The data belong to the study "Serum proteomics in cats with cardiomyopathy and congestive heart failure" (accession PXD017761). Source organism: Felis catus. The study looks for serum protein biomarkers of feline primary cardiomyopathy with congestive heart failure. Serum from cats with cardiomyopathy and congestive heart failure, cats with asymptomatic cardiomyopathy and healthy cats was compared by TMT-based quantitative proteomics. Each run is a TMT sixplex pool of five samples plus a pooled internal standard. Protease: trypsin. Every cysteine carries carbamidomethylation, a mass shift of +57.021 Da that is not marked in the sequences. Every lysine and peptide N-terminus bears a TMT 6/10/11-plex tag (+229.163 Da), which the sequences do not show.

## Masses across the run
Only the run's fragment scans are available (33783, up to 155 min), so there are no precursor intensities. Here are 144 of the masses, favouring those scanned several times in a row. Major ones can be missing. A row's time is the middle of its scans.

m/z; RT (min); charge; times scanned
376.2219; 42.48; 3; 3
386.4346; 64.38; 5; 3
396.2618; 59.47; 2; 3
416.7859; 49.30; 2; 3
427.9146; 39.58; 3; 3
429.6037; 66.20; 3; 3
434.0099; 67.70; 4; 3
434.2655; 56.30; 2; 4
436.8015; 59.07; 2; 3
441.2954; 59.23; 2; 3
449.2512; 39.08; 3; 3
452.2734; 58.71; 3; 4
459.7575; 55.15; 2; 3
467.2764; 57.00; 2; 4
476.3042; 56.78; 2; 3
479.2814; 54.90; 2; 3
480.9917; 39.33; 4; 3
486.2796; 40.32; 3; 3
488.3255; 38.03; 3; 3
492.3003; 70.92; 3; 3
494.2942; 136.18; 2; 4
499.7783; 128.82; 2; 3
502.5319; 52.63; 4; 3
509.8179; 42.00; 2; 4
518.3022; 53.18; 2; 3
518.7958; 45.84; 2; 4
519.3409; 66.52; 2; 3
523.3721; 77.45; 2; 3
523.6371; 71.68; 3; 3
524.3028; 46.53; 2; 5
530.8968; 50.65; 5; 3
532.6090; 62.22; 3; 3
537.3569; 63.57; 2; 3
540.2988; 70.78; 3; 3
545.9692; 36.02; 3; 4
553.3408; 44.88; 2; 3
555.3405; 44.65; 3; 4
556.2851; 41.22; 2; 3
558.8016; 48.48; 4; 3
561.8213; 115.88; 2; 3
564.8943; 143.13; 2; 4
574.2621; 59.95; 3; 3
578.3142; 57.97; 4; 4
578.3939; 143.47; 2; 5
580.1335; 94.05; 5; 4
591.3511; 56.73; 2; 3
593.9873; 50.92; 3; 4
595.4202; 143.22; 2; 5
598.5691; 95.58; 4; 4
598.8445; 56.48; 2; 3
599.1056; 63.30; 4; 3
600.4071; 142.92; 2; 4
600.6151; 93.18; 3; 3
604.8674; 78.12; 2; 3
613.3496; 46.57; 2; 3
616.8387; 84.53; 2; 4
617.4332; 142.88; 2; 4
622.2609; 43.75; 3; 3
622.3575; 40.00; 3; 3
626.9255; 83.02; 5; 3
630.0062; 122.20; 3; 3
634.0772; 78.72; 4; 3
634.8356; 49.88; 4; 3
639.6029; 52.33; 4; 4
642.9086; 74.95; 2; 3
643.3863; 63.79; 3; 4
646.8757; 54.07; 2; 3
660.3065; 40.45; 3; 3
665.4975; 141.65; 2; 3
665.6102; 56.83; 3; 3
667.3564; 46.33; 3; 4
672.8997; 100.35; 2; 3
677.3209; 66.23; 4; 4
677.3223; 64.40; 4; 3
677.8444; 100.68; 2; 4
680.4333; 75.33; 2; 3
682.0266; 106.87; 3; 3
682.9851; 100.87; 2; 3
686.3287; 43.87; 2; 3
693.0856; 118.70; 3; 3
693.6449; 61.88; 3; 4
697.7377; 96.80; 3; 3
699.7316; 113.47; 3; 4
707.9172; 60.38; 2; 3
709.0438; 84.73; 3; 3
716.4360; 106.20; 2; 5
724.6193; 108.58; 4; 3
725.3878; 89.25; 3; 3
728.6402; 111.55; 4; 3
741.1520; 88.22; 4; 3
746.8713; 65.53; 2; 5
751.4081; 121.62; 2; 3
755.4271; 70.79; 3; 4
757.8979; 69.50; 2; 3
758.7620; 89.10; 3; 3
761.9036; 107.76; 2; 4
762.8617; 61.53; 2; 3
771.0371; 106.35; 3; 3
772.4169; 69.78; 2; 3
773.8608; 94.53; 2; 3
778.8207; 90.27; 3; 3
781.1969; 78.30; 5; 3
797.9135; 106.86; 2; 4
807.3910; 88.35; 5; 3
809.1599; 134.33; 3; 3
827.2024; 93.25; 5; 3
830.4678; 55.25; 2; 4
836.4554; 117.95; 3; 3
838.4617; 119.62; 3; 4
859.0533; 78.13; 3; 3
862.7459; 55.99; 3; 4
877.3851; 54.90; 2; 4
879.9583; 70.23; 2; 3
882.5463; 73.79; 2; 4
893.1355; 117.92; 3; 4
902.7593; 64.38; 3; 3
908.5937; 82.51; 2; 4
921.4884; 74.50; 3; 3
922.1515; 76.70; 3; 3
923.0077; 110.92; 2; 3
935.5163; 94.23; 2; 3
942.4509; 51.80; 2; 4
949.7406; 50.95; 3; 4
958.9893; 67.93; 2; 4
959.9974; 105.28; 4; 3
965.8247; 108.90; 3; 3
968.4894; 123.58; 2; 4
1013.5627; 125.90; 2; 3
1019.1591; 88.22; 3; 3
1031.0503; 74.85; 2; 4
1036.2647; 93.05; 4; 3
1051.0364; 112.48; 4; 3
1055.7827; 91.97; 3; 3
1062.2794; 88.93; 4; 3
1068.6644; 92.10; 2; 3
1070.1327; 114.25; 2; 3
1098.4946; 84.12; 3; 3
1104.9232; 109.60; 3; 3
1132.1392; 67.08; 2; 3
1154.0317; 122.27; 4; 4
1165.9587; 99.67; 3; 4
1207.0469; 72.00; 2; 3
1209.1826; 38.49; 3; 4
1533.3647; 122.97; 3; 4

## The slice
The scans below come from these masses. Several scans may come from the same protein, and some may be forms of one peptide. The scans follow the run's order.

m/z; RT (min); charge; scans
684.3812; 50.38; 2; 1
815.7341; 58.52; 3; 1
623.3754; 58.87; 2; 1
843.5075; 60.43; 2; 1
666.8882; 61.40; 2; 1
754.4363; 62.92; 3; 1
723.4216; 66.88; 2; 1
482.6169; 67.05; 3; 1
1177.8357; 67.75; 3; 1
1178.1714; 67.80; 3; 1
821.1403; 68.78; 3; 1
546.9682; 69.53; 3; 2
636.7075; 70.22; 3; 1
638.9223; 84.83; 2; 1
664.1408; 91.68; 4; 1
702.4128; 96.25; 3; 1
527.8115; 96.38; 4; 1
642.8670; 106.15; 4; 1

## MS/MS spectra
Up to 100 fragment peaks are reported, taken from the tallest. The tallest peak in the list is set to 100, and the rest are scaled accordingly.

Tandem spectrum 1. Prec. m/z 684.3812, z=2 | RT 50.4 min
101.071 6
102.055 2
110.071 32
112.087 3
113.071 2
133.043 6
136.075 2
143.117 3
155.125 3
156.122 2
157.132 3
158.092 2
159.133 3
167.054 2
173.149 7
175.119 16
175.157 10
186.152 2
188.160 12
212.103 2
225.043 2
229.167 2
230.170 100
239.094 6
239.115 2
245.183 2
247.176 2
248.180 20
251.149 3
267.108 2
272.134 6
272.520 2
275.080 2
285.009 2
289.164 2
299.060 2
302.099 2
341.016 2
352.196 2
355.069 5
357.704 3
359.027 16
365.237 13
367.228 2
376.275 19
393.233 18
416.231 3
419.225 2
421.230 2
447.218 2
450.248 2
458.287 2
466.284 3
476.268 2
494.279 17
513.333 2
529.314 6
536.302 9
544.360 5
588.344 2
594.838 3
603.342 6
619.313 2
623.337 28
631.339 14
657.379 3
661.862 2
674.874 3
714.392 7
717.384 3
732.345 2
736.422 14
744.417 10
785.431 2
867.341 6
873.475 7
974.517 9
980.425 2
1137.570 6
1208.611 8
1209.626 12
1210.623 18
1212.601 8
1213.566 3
ID: YTHLSCK as its M+1 isotope (almost certain, 99%)
Protein: Acrosin (CFI, A0ABI7ZBP8)
Annotation: 110.071 is immonium H | 133.043 is immonium C(cam) | 136.075 is immonium Y | 230.170 is cleaved tag | 352.196 is int(THL) | 365.237 is a1 | 376.275 is y1 | 393.233 is b1 | 416.231 is b5^2 | 466.284 is a2 | 476.268 is b2-H2O | 494.279 is b2 | 536.302 is y2 | 603.342 is a3 | 623.337 is y3 | 631.339 is b3 | 674.874 is precursor-H2O^2 | 736.422 is y4 | 744.417 is b4 | 873.475 is y5 | 974.517 is y6

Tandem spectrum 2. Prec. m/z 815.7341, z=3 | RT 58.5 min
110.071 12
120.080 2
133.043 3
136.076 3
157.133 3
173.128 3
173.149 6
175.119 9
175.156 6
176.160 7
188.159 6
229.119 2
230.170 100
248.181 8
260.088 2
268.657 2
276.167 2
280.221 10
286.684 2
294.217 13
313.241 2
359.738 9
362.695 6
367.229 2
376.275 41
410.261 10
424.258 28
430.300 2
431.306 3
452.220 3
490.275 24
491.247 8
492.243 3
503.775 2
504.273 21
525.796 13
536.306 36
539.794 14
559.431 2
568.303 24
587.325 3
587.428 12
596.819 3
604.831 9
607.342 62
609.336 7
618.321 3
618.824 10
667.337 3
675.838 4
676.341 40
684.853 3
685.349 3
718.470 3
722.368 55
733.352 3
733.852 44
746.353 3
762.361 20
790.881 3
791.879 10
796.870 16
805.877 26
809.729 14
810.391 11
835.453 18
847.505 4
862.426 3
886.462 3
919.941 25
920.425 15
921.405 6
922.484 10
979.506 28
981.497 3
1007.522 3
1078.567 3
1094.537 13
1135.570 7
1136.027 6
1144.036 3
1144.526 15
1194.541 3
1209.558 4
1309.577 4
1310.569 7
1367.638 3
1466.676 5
ID: KMECAGTDDGSIDACK (almost certain, 99%)
Protein: Acrosin (CFI, A0ABI7ZBP8)
Annotation: 133.043 is immonium C(cam) | 229.119 is int(ID) | 230.170 is cleaved tag | 260.088 is int(DGS) | 268.657 is y2^2 | 294.217 is b1^2 | 359.738 is b2^2 | 376.275 is y1 | 424.258 is b3^2 | 504.273 is b4^2 | 536.306 is y2 | 539.794 is b5^2 | 559.431 is a1 | 568.303 is b6^2 | 587.428 is b1 | 607.342 is y3 | 618.824 is b7^2 | 667.337 is b8-H2O^2 | 676.341 is b8^2 | 718.470 is b2 | 722.368 is y4 | 733.852 is b9^2 | 762.361 is b10^2 | 796.870 is b11-H2O^2 | 805.877 is b11^2 | 809.729 is precursor-H2O^3 | 835.453 is y5 | 847.505 is b3 | 862.426 is b12^2 | 919.941 is b13^2 | 922.484 is y6 | 979.506 is y7 | 1078.567 is b5 | 1094.537 is y8 | 1209.558 is y9 | 1367.638 is y11

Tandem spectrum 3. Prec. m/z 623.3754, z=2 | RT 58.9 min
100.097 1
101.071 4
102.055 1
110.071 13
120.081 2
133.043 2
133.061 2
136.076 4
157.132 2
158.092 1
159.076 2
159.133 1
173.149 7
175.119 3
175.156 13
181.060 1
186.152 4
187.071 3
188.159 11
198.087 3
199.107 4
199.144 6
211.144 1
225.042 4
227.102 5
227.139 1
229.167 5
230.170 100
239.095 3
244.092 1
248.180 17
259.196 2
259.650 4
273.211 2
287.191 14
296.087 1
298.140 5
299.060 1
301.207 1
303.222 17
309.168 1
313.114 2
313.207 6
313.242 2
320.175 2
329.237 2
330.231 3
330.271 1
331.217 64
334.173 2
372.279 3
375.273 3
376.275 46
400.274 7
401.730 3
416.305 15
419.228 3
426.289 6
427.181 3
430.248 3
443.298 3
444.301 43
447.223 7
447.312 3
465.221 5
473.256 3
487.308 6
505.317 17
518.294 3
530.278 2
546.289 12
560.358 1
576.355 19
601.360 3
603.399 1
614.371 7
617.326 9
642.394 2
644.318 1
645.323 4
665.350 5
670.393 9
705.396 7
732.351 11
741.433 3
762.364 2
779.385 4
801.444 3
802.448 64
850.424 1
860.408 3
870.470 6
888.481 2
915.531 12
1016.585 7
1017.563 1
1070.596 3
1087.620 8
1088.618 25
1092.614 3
ID: TIPEEAK (about even, 45%)
Annotation: 102.055 is immonium E | 199.107 is int(PE-CO) | 211.144 is int(IP) | 227.102 is int(PE) | 230.170 is cleaved tag | 303.222 is a1 | 331.217 is b1 | 376.275 is y1 | 401.730 is y5^2 | 416.305 is a2 | 426.289 is b2-H2O | 427.181 is int(PEEA) | 444.301 is b2 | 447.312 is y2 | 576.355 is y3 | 614.371 is precursor-H2O^2 | 670.393 is b4 | 705.396 is y4 | 802.448 is y5 | 870.470 is b6 | 915.531 is y6

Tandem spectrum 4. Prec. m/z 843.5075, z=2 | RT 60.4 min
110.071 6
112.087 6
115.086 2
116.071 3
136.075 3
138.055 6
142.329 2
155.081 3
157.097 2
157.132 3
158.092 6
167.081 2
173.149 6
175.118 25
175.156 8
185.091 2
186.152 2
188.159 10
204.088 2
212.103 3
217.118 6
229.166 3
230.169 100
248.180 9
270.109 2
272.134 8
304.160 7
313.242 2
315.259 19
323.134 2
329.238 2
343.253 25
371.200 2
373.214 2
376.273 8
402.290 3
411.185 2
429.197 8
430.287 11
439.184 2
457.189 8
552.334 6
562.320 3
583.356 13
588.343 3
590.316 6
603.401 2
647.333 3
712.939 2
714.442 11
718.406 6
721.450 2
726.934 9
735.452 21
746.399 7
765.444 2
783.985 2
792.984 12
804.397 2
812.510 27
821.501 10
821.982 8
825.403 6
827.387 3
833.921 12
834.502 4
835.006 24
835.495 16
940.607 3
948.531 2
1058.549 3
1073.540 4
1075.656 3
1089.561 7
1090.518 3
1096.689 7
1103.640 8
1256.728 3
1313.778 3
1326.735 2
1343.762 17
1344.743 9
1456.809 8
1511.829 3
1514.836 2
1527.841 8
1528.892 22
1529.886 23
ID: LSCGVKPIRPT (almost certain, 99%)
Protein: Acrosin (CFI, A0ABI7ZBP8)
Annotation: 112.087 is immonium R-NH3 | 217.118 is y2 | 230.169 is cleaved tag | 315.259 is a1 | 343.253 is b1 | 373.214 is y3 | 402.290 is a2 | 430.287 is b2 | 552.334 is b6^2 | 562.320 is a3 | 583.356 is y5 | 590.316 is b3 | 647.333 is b4 | 718.406 is a5 | 726.934 is b9-NH3^2 | 735.452 is b9^2 | 746.399 is b5 | 783.985 is b10^2 | 834.502 is precursor-H2O^2 | 835.006 is precursor-NH3^2 | 940.607 is y6 | 1096.689 is y8 | 1256.728 is y9 | 1313.778 is b8 | 1326.735 is y10-NH3 | 1343.762 is y10

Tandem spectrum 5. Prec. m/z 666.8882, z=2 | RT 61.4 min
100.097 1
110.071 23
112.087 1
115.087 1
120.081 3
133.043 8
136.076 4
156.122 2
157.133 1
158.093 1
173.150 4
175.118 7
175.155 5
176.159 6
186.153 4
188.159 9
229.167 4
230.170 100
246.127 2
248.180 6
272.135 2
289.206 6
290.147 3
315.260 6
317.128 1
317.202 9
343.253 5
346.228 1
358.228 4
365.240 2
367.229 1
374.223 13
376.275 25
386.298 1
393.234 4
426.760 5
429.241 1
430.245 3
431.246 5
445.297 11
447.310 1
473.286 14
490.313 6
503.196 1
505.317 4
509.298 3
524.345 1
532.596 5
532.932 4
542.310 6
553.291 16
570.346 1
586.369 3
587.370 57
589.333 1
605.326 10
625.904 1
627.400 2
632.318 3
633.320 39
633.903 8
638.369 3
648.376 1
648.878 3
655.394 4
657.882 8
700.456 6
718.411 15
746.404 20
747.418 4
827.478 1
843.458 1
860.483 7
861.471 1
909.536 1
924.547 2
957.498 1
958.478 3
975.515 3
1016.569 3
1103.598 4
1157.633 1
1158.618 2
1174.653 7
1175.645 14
ID: SGVCIPNK (almost certain, 99%)
Protein: Acrosin (CFI, A0ABI7ZBP8)
Annotation: 133.043 is immonium C(cam) | 230.170 is cleaved tag | 289.206 is a1 | 317.128 is int(GVC) | 317.202 is b1 | 346.228 is a2 | 374.223 is b2 | 376.275 is y1 | 445.297 is a3 | 473.286 is b3 | 490.313 is y2 | 570.346 is y3-NH3 | 587.370 is y3 | 605.326 is a4 | 633.320 is b4 | 657.882 is precursor-H2O^2 | 700.456 is y4 | 718.411 is a5 | 746.404 is b5 | 843.458 is b6 | 860.483 is y5 | 957.498 is b7 | 1016.569 is y7

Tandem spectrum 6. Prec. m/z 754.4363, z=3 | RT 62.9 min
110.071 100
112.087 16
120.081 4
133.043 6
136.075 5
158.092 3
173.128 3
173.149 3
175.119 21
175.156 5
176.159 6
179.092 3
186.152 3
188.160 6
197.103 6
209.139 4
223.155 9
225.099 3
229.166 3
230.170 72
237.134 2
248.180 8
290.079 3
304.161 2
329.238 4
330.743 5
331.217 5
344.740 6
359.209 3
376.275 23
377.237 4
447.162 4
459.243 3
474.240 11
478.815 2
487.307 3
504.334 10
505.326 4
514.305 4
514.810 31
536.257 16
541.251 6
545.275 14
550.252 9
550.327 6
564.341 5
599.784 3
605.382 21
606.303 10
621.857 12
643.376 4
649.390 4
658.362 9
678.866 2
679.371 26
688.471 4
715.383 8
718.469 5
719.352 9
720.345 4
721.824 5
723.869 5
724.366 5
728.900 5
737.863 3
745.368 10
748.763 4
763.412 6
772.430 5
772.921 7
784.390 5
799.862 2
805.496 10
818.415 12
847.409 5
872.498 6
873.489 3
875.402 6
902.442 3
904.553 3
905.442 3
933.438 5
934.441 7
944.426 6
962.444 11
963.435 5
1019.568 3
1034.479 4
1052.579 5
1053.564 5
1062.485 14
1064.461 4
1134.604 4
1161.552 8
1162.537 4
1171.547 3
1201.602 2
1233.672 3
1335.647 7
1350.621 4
ID: TKPQDVDDVSITQK (almost certain, 99%)
Protein: Albumin domain-containing protein (AFM, A0ABI7XHI1)
Annotation: 230.170 is cleaved tag | 331.217 is b1 | 344.740 is b2^2 | 376.275 is y1 | 487.307 is y2-NH3 | 504.334 is y2 | 514.810 is b5^2 | 564.341 is b6^2 | 605.382 is y3 | 621.857 is b7^2 | 679.371 is b8^2 | 688.471 is b2 | 718.469 is y4 | 728.900 is b9^2 | 748.763 is precursor-NH3^3 | 763.412 is b10-H2O^2 | 772.430 is b10^2 | 805.496 is y5 | 904.553 is y6 | 1134.604 is y8 | 1233.672 is y9

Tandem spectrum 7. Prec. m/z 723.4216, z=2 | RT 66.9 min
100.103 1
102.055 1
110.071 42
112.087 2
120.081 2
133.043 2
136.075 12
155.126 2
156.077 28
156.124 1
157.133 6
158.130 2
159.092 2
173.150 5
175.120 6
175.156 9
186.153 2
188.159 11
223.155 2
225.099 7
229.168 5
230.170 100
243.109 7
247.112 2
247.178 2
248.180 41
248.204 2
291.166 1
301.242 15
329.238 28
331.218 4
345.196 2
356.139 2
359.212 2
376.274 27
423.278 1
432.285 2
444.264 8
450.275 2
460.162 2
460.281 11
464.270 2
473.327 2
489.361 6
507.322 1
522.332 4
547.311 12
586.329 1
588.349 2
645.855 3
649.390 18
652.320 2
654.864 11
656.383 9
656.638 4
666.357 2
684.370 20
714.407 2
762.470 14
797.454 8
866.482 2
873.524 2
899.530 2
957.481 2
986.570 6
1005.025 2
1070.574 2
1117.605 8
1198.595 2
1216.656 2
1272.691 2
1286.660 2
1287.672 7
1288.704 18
ID: VMSHICLK (almost certain, 99%)
Protein: Albumin domain-containing protein (AFM, A0ABI7XHI1)
Annotation: 110.071 is immonium H | 133.043 is immonium C(cam) | 230.170 is cleaved tag | 301.242 is a1 | 329.238 is b1 | 356.139 is int(MSH) | 376.274 is y1 | 432.285 is a2 | 450.275 is y5^2 | 460.281 is b2 | 489.361 is y2 | 547.311 is b3 | 649.390 is y3 | 666.357 is b4-H2O | 684.370 is b4 | 714.407 is precursor-H2O^2 | 762.470 is y4 | 797.454 is b5 | 899.530 is y5 | 957.481 is b6 | 986.570 is y6 | 1070.574 is b7 | 1117.605 is y7

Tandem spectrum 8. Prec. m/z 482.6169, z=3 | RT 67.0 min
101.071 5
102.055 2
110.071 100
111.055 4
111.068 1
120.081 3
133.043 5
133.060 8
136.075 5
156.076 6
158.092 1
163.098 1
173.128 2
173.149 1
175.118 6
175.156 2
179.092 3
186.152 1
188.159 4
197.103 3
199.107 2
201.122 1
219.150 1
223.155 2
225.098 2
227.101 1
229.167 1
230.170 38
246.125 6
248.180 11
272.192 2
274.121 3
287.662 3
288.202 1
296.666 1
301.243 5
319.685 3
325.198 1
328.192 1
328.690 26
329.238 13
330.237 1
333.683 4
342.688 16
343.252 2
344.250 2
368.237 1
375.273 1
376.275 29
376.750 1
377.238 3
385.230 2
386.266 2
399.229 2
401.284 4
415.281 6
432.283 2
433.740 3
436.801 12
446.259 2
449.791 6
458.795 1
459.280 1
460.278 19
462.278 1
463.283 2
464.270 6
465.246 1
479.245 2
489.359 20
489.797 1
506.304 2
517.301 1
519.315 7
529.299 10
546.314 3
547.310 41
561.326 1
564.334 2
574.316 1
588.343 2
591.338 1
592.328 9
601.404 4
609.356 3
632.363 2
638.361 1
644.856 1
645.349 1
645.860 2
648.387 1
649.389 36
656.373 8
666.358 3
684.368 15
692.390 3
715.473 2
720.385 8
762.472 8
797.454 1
The same neutral mass as scan 7, in a different charge state and at about the same time. Recurring here: scan 7's b2, b3, b4, b5, y1, y2, y3 and y4.
ID: VMSHICLK (almost certain, 99%)
Protein: Albumin domain-containing protein (AFM, A0ABI7XHI1)
Annotation: 110.071 is immonium H | 133.043 is immonium C(cam) | 197.103 is int(SH-CO) | 225.098 is int(SH) | 230.170 is cleaved tag | 246.125 is int(IC-CO) | 274.121 is int(IC) | 301.243 is a1 | 325.198 is y3^2 | 329.238 is b1 | 333.683 is b4-H2O^2 | 342.688 is b4^2 | 376.275 is y1 | 399.229 is b5^2 | 432.283 is a2 | 460.278 is b2 | 479.245 is b6^2 | 489.359 is y2 | 519.315 is a3 | 529.299 is b3-H2O | 547.310 is b3 | 632.363 is y3-NH3 | 649.389 is y3 | 656.373 is a4 | 666.358 is b4-H2O | 684.368 is b4 | 762.472 is y4 | 797.454 is b5

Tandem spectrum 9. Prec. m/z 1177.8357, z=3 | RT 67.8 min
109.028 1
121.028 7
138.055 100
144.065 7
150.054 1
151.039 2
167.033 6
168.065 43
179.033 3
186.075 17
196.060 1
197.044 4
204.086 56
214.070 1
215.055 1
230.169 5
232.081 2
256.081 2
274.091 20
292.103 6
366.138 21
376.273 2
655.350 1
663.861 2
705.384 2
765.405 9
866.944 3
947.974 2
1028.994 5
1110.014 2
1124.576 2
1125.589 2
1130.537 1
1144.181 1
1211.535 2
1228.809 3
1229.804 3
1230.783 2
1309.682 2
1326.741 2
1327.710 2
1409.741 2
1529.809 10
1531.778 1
ID: unidentified

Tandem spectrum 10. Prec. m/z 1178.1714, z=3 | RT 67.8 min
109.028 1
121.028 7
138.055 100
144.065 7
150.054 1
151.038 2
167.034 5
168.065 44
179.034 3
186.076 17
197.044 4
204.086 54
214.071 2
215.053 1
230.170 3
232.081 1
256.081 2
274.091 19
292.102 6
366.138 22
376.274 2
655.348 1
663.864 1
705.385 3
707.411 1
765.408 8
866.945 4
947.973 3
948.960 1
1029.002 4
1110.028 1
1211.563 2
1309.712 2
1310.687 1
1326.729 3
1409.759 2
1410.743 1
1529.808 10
ID: FN[+2204.7724]ETTEK as its M+1 isotope (highly likely, 90%)
Protein: Albumin domain-containing protein (AFM, A0ABI7XHI1)
Annotation: 138.055 is oxonium HexNAc fragment | 144.065 is oxonium HexNAc fragment | 168.065 is oxonium HexNAc-2H2O | 186.076 is oxonium HexNAc-H2O | 204.086 is oxonium HexNAc | 230.170 is cleaved tag | 274.091 is oxonium NeuAc-H2O | 292.102 is oxonium NeuAc | 366.138 is oxonium HexHexNAc | 376.274 is y1 | 663.864 is Y0^2 | 707.411 is y4 | 765.408 is Y1^2 | 866.945 is Y2^2 | 947.973 is Y3^2 | 1029.002 is Y4^2 | 1110.028 is Y5^2 | 1326.729 is Y0 | 1529.808 is Y1

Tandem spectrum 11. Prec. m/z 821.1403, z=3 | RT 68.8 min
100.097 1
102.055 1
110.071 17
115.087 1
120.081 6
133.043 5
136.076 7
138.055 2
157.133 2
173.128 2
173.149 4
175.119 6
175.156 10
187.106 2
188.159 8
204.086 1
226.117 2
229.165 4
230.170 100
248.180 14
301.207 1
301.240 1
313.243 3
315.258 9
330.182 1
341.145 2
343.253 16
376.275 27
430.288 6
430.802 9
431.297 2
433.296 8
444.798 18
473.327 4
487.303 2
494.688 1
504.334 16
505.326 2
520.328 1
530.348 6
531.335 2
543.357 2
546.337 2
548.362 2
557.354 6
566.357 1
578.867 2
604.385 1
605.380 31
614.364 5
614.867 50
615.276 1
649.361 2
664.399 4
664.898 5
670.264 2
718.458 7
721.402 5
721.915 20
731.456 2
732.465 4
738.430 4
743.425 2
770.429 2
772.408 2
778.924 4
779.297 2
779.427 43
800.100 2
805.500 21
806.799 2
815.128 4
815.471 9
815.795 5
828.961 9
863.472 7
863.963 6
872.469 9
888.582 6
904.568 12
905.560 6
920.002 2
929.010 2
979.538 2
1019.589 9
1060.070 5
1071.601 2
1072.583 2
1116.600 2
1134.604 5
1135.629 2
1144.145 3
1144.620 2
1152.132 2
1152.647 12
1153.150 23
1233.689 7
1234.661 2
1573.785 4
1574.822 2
Relative to scan 6, the neutral mass is about 200.11 Da heavier. The peaks in common include that scan's y1, y2, y3, y4, y5, y6, y8 and y9. Shifted by that mass, divided by the ion's charge: that scan's b1 to 531.335 (b3 here), b2 to 888.582 (b4 here), b2^2 to 444.798 (b4^2 here), b5^2 to 614.867 (b7^2 here), b6^2 to 664.399 (b8^2 here).
ID: LSTKPQDVDDVSITQK (almost certain, 99%)
Protein: Albumin domain-containing protein (AFM, A0ABI7XHI1)
Annotation: 187.106 is int(VS) | 226.117 is int(PQ) | 230.170 is cleaved tag | 315.258 is a1 | 341.145 is int(PQD) | 343.253 is b1 | 376.275 is y1 | 430.288 is b2 | 444.798 is b4^2 | 487.303 is y2-NH3 | 504.334 is y2 | 531.335 is b3 | 557.354 is b6^2 | 605.380 is y3 | 614.867 is b7^2 | 664.399 is b8^2 | 664.898 is b8^2+i | 670.264 is int(PQDVDD) | 718.458 is y4 | 721.915 is b9^2 | 770.429 is b10-H2O^2 | 779.427 is b10^2 | 805.500 is y5 | 815.128 is precursor-H2O^3 | 815.471 is precursor-NH3^3 | 828.961 is b11^2 | 863.472 is b12-H2O^2 | 863.963 is b12-NH3^2 | 872.469 is b12^2 | 888.582 is b4 | 904.568 is y6 | 920.002 is b13-H2O^2 | 929.010 is b13^2 | 979.538 is b14^2 | 1019.589 is y7 | 1060.070 is y15^2 | 1116.600 is y8-H2O | 1134.604 is y8 | 1233.689 is y9

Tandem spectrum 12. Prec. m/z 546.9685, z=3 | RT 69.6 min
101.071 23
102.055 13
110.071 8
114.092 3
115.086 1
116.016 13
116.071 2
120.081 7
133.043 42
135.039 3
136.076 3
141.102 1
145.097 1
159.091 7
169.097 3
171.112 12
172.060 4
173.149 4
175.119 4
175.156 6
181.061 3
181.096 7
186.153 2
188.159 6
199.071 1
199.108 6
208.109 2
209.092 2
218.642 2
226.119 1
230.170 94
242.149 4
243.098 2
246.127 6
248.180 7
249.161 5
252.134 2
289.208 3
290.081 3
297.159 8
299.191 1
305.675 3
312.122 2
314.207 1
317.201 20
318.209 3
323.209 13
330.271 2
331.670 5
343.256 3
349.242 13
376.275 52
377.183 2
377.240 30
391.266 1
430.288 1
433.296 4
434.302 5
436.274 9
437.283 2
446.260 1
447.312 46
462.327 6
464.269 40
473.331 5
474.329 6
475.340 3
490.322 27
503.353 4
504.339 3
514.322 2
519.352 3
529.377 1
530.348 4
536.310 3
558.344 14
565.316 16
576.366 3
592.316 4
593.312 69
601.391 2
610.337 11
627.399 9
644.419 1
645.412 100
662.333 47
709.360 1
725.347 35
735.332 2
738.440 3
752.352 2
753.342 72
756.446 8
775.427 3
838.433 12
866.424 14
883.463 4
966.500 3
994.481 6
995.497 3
ID: SFECLQPTAK (almost certain, 99%)
Protein: Acrosin (CFI, A0ABI7ZBP8)
Annotation: 101.071 is immonium Q | 102.055 is immonium E | 120.081 is immonium F | 133.043 is immonium C(cam) | 171.112 is int(PT-CO) | 181.096 is int(PT-H2O) | 199.108 is int(PT) | 226.119 is int(QP) | 230.170 is cleaved tag | 242.149 is int(LQ) | 289.208 is a1 | 290.081 is int(EC) | 314.207 is y4-H2O^2 | 317.201 is b1 | 323.209 is y4^2 | 376.275 is y1 | 430.288 is y2-NH3 | 436.274 is a2 | 446.260 is b2-H2O | 447.312 is y2 | 464.269 is b2 | 530.348 is y3-H2O | 565.316 is a3 | 593.312 is b3 | 627.399 is y4-H2O | 645.412 is y4 | 725.347 is a4 | 735.332 is b4-H2O | 753.342 is b4 | 756.446 is y5-NH3 | 838.433 is a5 | 866.424 is b5 | 994.481 is b6

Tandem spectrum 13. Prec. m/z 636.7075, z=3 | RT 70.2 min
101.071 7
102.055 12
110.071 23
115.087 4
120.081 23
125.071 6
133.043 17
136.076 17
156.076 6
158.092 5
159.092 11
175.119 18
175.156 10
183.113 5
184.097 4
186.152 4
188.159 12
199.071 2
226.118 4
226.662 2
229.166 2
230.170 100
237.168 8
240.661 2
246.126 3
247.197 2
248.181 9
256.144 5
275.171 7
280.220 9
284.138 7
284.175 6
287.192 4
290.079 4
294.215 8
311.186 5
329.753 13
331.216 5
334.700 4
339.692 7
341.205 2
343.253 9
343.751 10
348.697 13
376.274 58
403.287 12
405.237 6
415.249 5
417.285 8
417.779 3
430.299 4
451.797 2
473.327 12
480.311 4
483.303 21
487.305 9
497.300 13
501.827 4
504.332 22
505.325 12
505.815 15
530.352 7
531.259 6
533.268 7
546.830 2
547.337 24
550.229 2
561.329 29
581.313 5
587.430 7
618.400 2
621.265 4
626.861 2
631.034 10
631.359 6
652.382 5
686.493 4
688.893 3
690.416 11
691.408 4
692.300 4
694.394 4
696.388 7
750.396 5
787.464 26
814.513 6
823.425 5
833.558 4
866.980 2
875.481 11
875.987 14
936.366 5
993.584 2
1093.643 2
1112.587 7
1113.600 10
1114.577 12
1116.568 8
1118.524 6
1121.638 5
ID: KVFCQPWQK (almost certain, 99%)
Protein: Acrosin (CFI, A0ABI7ZBP8)
Annotation: 101.071 is immonium Q | 120.081 is immonium F | 133.043 is immonium C(cam) | 159.092 is immonium W | 230.170 is cleaved tag | 294.215 is b1^2 | 343.751 is b2^2 | 376.274 is y1 | 417.285 is b3^2 | 487.305 is y2-NH3 | 497.300 is b4^2 | 504.332 is y2 | 561.329 is b5^2 | 587.430 is b1 | 631.034 is precursor-NH3^3 | 686.493 is b2 | 690.416 is y3 | 787.464 is y4 | 833.558 is b3 | 993.584 is b4 | 1121.638 is b5

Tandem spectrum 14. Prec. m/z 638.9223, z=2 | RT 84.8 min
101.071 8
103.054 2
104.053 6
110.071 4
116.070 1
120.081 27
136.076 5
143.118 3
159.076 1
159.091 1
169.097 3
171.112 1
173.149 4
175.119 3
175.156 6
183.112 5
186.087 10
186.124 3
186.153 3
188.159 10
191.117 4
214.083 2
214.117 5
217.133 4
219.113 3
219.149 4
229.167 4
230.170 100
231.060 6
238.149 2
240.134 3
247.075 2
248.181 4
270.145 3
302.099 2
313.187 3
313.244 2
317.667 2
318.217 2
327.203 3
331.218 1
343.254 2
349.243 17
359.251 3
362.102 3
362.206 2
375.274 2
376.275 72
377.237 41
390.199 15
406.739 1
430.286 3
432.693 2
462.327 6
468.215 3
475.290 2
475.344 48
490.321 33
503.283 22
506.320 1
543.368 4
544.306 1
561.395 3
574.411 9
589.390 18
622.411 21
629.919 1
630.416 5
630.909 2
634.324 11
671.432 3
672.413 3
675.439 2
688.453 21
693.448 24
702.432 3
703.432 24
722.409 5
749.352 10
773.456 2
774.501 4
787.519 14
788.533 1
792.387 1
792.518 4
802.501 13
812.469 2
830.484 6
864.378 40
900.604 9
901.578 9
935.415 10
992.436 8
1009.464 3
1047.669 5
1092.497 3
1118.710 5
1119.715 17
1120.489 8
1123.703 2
ID: FLVNVVK (almost certain, 99%)
Protein: Albumin domain-containing protein (AFM, A0ABI7XHI1)
Annotation: 120.081 is immonium F | 186.124 is int(VN-CO) | 214.117 is int(VN) | 230.170 is cleaved tag | 313.187 is int(VNV) | 327.203 is int(LVN) | 349.243 is a1 | 359.251 is y1-NH3 | 376.275 is y1 | 377.237 is b1 | 462.327 is a2 | 475.344 is y2 | 490.321 is b2 | 561.395 is a3 | 574.411 is y3 | 589.390 is b3 | 629.919 is precursor-H2O^2 | 671.432 is y4-NH3 | 675.439 is a4 | 688.453 is y4 | 703.432 is b4 | 774.501 is a5 | 787.519 is y5 | 802.501 is b5 | 900.604 is y6
Probably mixed in: CLMDDAGQVAFVK (3+, m/z 638.01): 503.283 is b2 | 622.411 is y3 | 634.324 is b3 | 693.448 is y4 | 749.352 is b4 | 792.518 is y5 | 864.378 is b5 | 935.415 is b6 | 992.436 is b7 | 1120.489 is b8

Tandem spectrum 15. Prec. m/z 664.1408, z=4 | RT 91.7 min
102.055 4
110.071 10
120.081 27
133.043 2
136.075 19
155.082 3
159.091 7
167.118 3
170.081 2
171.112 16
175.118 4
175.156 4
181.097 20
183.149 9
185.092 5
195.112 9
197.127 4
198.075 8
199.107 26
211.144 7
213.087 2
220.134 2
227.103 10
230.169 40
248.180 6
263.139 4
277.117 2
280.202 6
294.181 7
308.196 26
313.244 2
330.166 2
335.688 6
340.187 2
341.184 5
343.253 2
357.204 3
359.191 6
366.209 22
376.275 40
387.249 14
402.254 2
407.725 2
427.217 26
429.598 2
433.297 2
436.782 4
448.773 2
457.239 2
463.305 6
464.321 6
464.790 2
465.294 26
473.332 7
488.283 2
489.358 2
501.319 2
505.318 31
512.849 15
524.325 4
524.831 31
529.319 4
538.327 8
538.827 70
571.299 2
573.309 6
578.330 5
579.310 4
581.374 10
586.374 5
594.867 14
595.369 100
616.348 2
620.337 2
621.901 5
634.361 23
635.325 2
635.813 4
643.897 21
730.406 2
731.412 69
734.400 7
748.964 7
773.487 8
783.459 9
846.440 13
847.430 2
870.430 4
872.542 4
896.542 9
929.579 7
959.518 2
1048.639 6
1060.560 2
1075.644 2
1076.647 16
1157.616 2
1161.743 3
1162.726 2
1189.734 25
ID: KADVGFLPPLPTLDPEEK (almost certain, 99%)
Protein: Albumin domain-containing protein (AFM, A0ABI7XHI1)
Annotation: 102.055 is immonium E | 120.081 is immonium F | 167.118 is int(PP-CO) | 171.112 is int(PT-CO) | 181.097 is int(PT-H2O) | 183.149 is int(LP-CO) | 185.092 is int(DP-CO) | 195.112 is int(PP) | 199.107 is int(PT) | 211.144 is int(LP) | 213.087 is int(DP) | 227.103 is int(PE) | 230.169 is cleaved tag | 308.196 is int(LPP) | 330.166 is int(TLD) | 357.204 is y4-H2O^2 | 366.209 is y4^2 | 376.275 is y1 | 387.249 is b3^2 | 427.217 is int(PTLD) | 436.782 is b4^2 | 465.294 is b5^2 | 505.318 is y2 | 538.827 is b6^2 | 579.310 is y8^2 | 595.369 is b7^2 | 616.348 is y3-H2O | 634.361 is y3 | 643.897 is b8^2 | 731.412 is y4 | 748.964 is b10^2 | 773.487 is b3 | 846.440 is y5 | 929.579 is b5 | 959.518 is y6 | 1060.560 is y7 | 1076.647 is b6 | 1157.616 is y8 | 1161.743 is a7 | 1189.734 is b7

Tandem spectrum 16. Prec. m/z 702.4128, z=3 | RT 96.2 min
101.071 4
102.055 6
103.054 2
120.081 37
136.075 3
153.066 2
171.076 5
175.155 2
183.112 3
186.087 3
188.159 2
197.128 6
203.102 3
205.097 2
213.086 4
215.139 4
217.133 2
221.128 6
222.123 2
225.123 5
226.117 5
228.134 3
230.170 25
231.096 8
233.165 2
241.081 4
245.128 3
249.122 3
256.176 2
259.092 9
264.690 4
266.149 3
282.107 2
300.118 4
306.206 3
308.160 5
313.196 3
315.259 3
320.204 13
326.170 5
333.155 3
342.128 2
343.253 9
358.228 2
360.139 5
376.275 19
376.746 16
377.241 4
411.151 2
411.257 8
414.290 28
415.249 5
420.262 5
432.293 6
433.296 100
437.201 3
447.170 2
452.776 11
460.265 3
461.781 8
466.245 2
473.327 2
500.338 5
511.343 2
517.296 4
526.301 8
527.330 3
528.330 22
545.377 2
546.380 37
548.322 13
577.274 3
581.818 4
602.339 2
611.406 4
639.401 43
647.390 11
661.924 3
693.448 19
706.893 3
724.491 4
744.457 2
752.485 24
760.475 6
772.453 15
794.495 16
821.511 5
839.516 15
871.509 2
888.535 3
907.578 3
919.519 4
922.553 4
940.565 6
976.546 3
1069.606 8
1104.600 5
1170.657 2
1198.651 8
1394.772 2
ID: IAPQLSTEELTFLGK (almost certain, 99%)
Protein: Albumin domain-containing protein (AFM, A0ABI7XHI1)
Annotation: 101.071 is immonium Q | 102.055 is immonium E | 120.081 is immonium F | 197.128 is int(LT-H2O) | 203.102 is int(TE-CO) | 213.086 is int(TE-H2O) | 215.139 is int(LT) | 221.128 is int(TF-CO) | 226.117 is int(PQ) | 230.170 is cleaved tag | 231.096 is int(TE) | 241.081 is int(EE-H2O) | 249.122 is int(TF) | 259.092 is int(EE) | 315.259 is a1 | 342.128 is int(TEE-H2O) | 343.253 is b1 | 360.139 is int(TEE) | 376.275 is y1 | 414.290 is b2 | 433.296 is y2 | 447.170 is int(STEE) | 511.343 is b3 | 546.380 is y3 | 611.406 is a4 | 639.401 is b4 | 693.448 is y4 | 724.491 is a5 | 752.485 is b5 | 794.495 is y5 | 821.511 is b6-H2O | 839.516 is b6 | 907.578 is y6 | 922.553 is b7-H2O | 940.565 is b7 | 1069.606 is b8 | 1170.657 is a9 | 1198.651 is b9 | 1394.772 is b11-H2O

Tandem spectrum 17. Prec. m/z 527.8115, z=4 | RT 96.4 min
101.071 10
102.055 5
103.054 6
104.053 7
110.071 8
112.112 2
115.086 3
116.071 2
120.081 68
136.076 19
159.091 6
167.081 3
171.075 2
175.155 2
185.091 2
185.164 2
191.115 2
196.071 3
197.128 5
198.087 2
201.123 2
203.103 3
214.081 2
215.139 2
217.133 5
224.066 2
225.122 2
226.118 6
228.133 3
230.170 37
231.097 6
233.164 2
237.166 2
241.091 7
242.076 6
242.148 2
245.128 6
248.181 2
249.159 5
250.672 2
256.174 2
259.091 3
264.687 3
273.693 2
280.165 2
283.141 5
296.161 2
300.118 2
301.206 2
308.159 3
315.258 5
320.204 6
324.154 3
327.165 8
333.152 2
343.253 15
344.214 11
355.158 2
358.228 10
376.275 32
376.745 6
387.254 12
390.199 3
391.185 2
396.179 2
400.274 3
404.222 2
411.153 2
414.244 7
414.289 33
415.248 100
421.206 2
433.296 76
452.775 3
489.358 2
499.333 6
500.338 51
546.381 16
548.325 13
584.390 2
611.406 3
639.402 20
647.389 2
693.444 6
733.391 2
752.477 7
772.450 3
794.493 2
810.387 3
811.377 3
ID: IAPQLSTEELTFLGK as its M+3 isotope (almost certain, 99%)
Protein: Albumin domain-containing protein (AFM, A0ABI7XHI1)
Annotation: 101.071 is immonium Q | 102.055 is immonium E | 120.081 is immonium F | 230.170 is cleaved tag | 273.693 is y3^2 | 315.258 is a1 | 343.253 is b1 | 376.275 is y1 | 414.289 is b2 | 433.296 is y2 | 546.381 is y3 | 611.406 is a4 | 639.402 is b4 | 693.444 is y4 | 752.477 is b5 | 794.493 is y5

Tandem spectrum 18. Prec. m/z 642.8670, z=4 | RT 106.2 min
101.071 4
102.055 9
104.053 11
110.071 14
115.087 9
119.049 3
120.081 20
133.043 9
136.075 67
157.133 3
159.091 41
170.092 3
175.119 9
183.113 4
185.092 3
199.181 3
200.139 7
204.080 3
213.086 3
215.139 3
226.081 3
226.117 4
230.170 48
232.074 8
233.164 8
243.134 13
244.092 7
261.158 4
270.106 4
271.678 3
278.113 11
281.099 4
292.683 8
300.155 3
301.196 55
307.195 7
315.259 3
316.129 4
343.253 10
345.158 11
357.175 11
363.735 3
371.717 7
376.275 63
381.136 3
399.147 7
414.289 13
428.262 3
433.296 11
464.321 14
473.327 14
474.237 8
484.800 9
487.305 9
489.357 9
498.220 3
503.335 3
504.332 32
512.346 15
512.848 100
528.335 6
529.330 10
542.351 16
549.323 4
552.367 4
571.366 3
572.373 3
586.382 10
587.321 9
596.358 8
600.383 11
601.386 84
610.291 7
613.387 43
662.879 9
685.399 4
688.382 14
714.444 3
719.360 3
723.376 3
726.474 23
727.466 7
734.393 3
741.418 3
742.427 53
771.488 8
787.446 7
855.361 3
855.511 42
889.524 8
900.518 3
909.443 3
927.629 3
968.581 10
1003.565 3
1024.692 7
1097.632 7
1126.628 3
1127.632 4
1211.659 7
ID: LANDVLLENICALEGLPQK (almost certain, 99%)
Protein: Albumin domain-containing protein (AFM, A0ABI7XHI1)
Annotation: 101.071 is immonium Q | 102.055 is immonium E | 133.043 is immonium C(cam) | 230.170 is cleaved tag | 292.683 is y3-NH3^2 | 300.155 is int(LEG) | 301.196 is y3^2 | 315.259 is a1 | 343.253 is b1 | 345.158 is int(ICA) | 357.175 is int(LEN) | 376.275 is y1 | 414.289 is b2 | 487.305 is y2-NH3 | 504.332 is y2 | 528.335 is b3 | 601.386 is y3 | 742.427 is b5 | 771.488 is y5 | 855.511 is b6 | 968.581 is b7 | 1097.632 is b8

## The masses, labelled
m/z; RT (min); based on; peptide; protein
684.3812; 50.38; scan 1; YTHLSCK as its M+1 isotope; CFI
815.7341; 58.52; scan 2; KMECAGTDDGSIDACK; CFI
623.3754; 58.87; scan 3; TIPEEAK (only a guess); -
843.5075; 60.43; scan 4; LSCGVKPIRPT; CFI
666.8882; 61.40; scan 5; SGVCIPNK; CFI
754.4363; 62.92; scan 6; TKPQDVDDVSITQK; AFM
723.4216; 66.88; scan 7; VMSHICLK; AFM
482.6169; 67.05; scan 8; VMSHICLK; AFM
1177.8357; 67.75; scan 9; unknown; -
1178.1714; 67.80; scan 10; FN[+2204.7724]ETTEK as its M+1 isotope; AFM
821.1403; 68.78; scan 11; LSTKPQDVDDVSITQK; AFM
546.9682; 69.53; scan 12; SFECLQPTAK; CFI
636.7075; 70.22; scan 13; KVFCQPWQK; CFI
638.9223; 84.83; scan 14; FLVNVVK; AFM
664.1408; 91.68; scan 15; KADVGFLPPLPTLDPEEK; AFM
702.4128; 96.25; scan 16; IAPQLSTEELTFLGK; AFM
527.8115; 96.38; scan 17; IAPQLSTEELTFLGK as its M+3 isotope; AFM
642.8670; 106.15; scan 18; LANDVLLENICALEGLPQK; AFM

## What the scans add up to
- Scans 1, 2, 4, 5, 12 and 13: 6 peptides of Acrosin (CFI, A0ABI7ZBP8). These scans cover residues 55-70, 107-116, 287-294, 361-371 and 587-602 of its 663 residues.
- Scans 6, 7, 8, 10, 11, 14, 15, 16, 17 and 18: 8 peptides of Albumin domain-containing protein (AFM, A0ABI7XHI1). These scans cover residues 22-37, 89-107, 130-147, 284-291, 401-407, 438-452 and 550-556 of its 601 residues.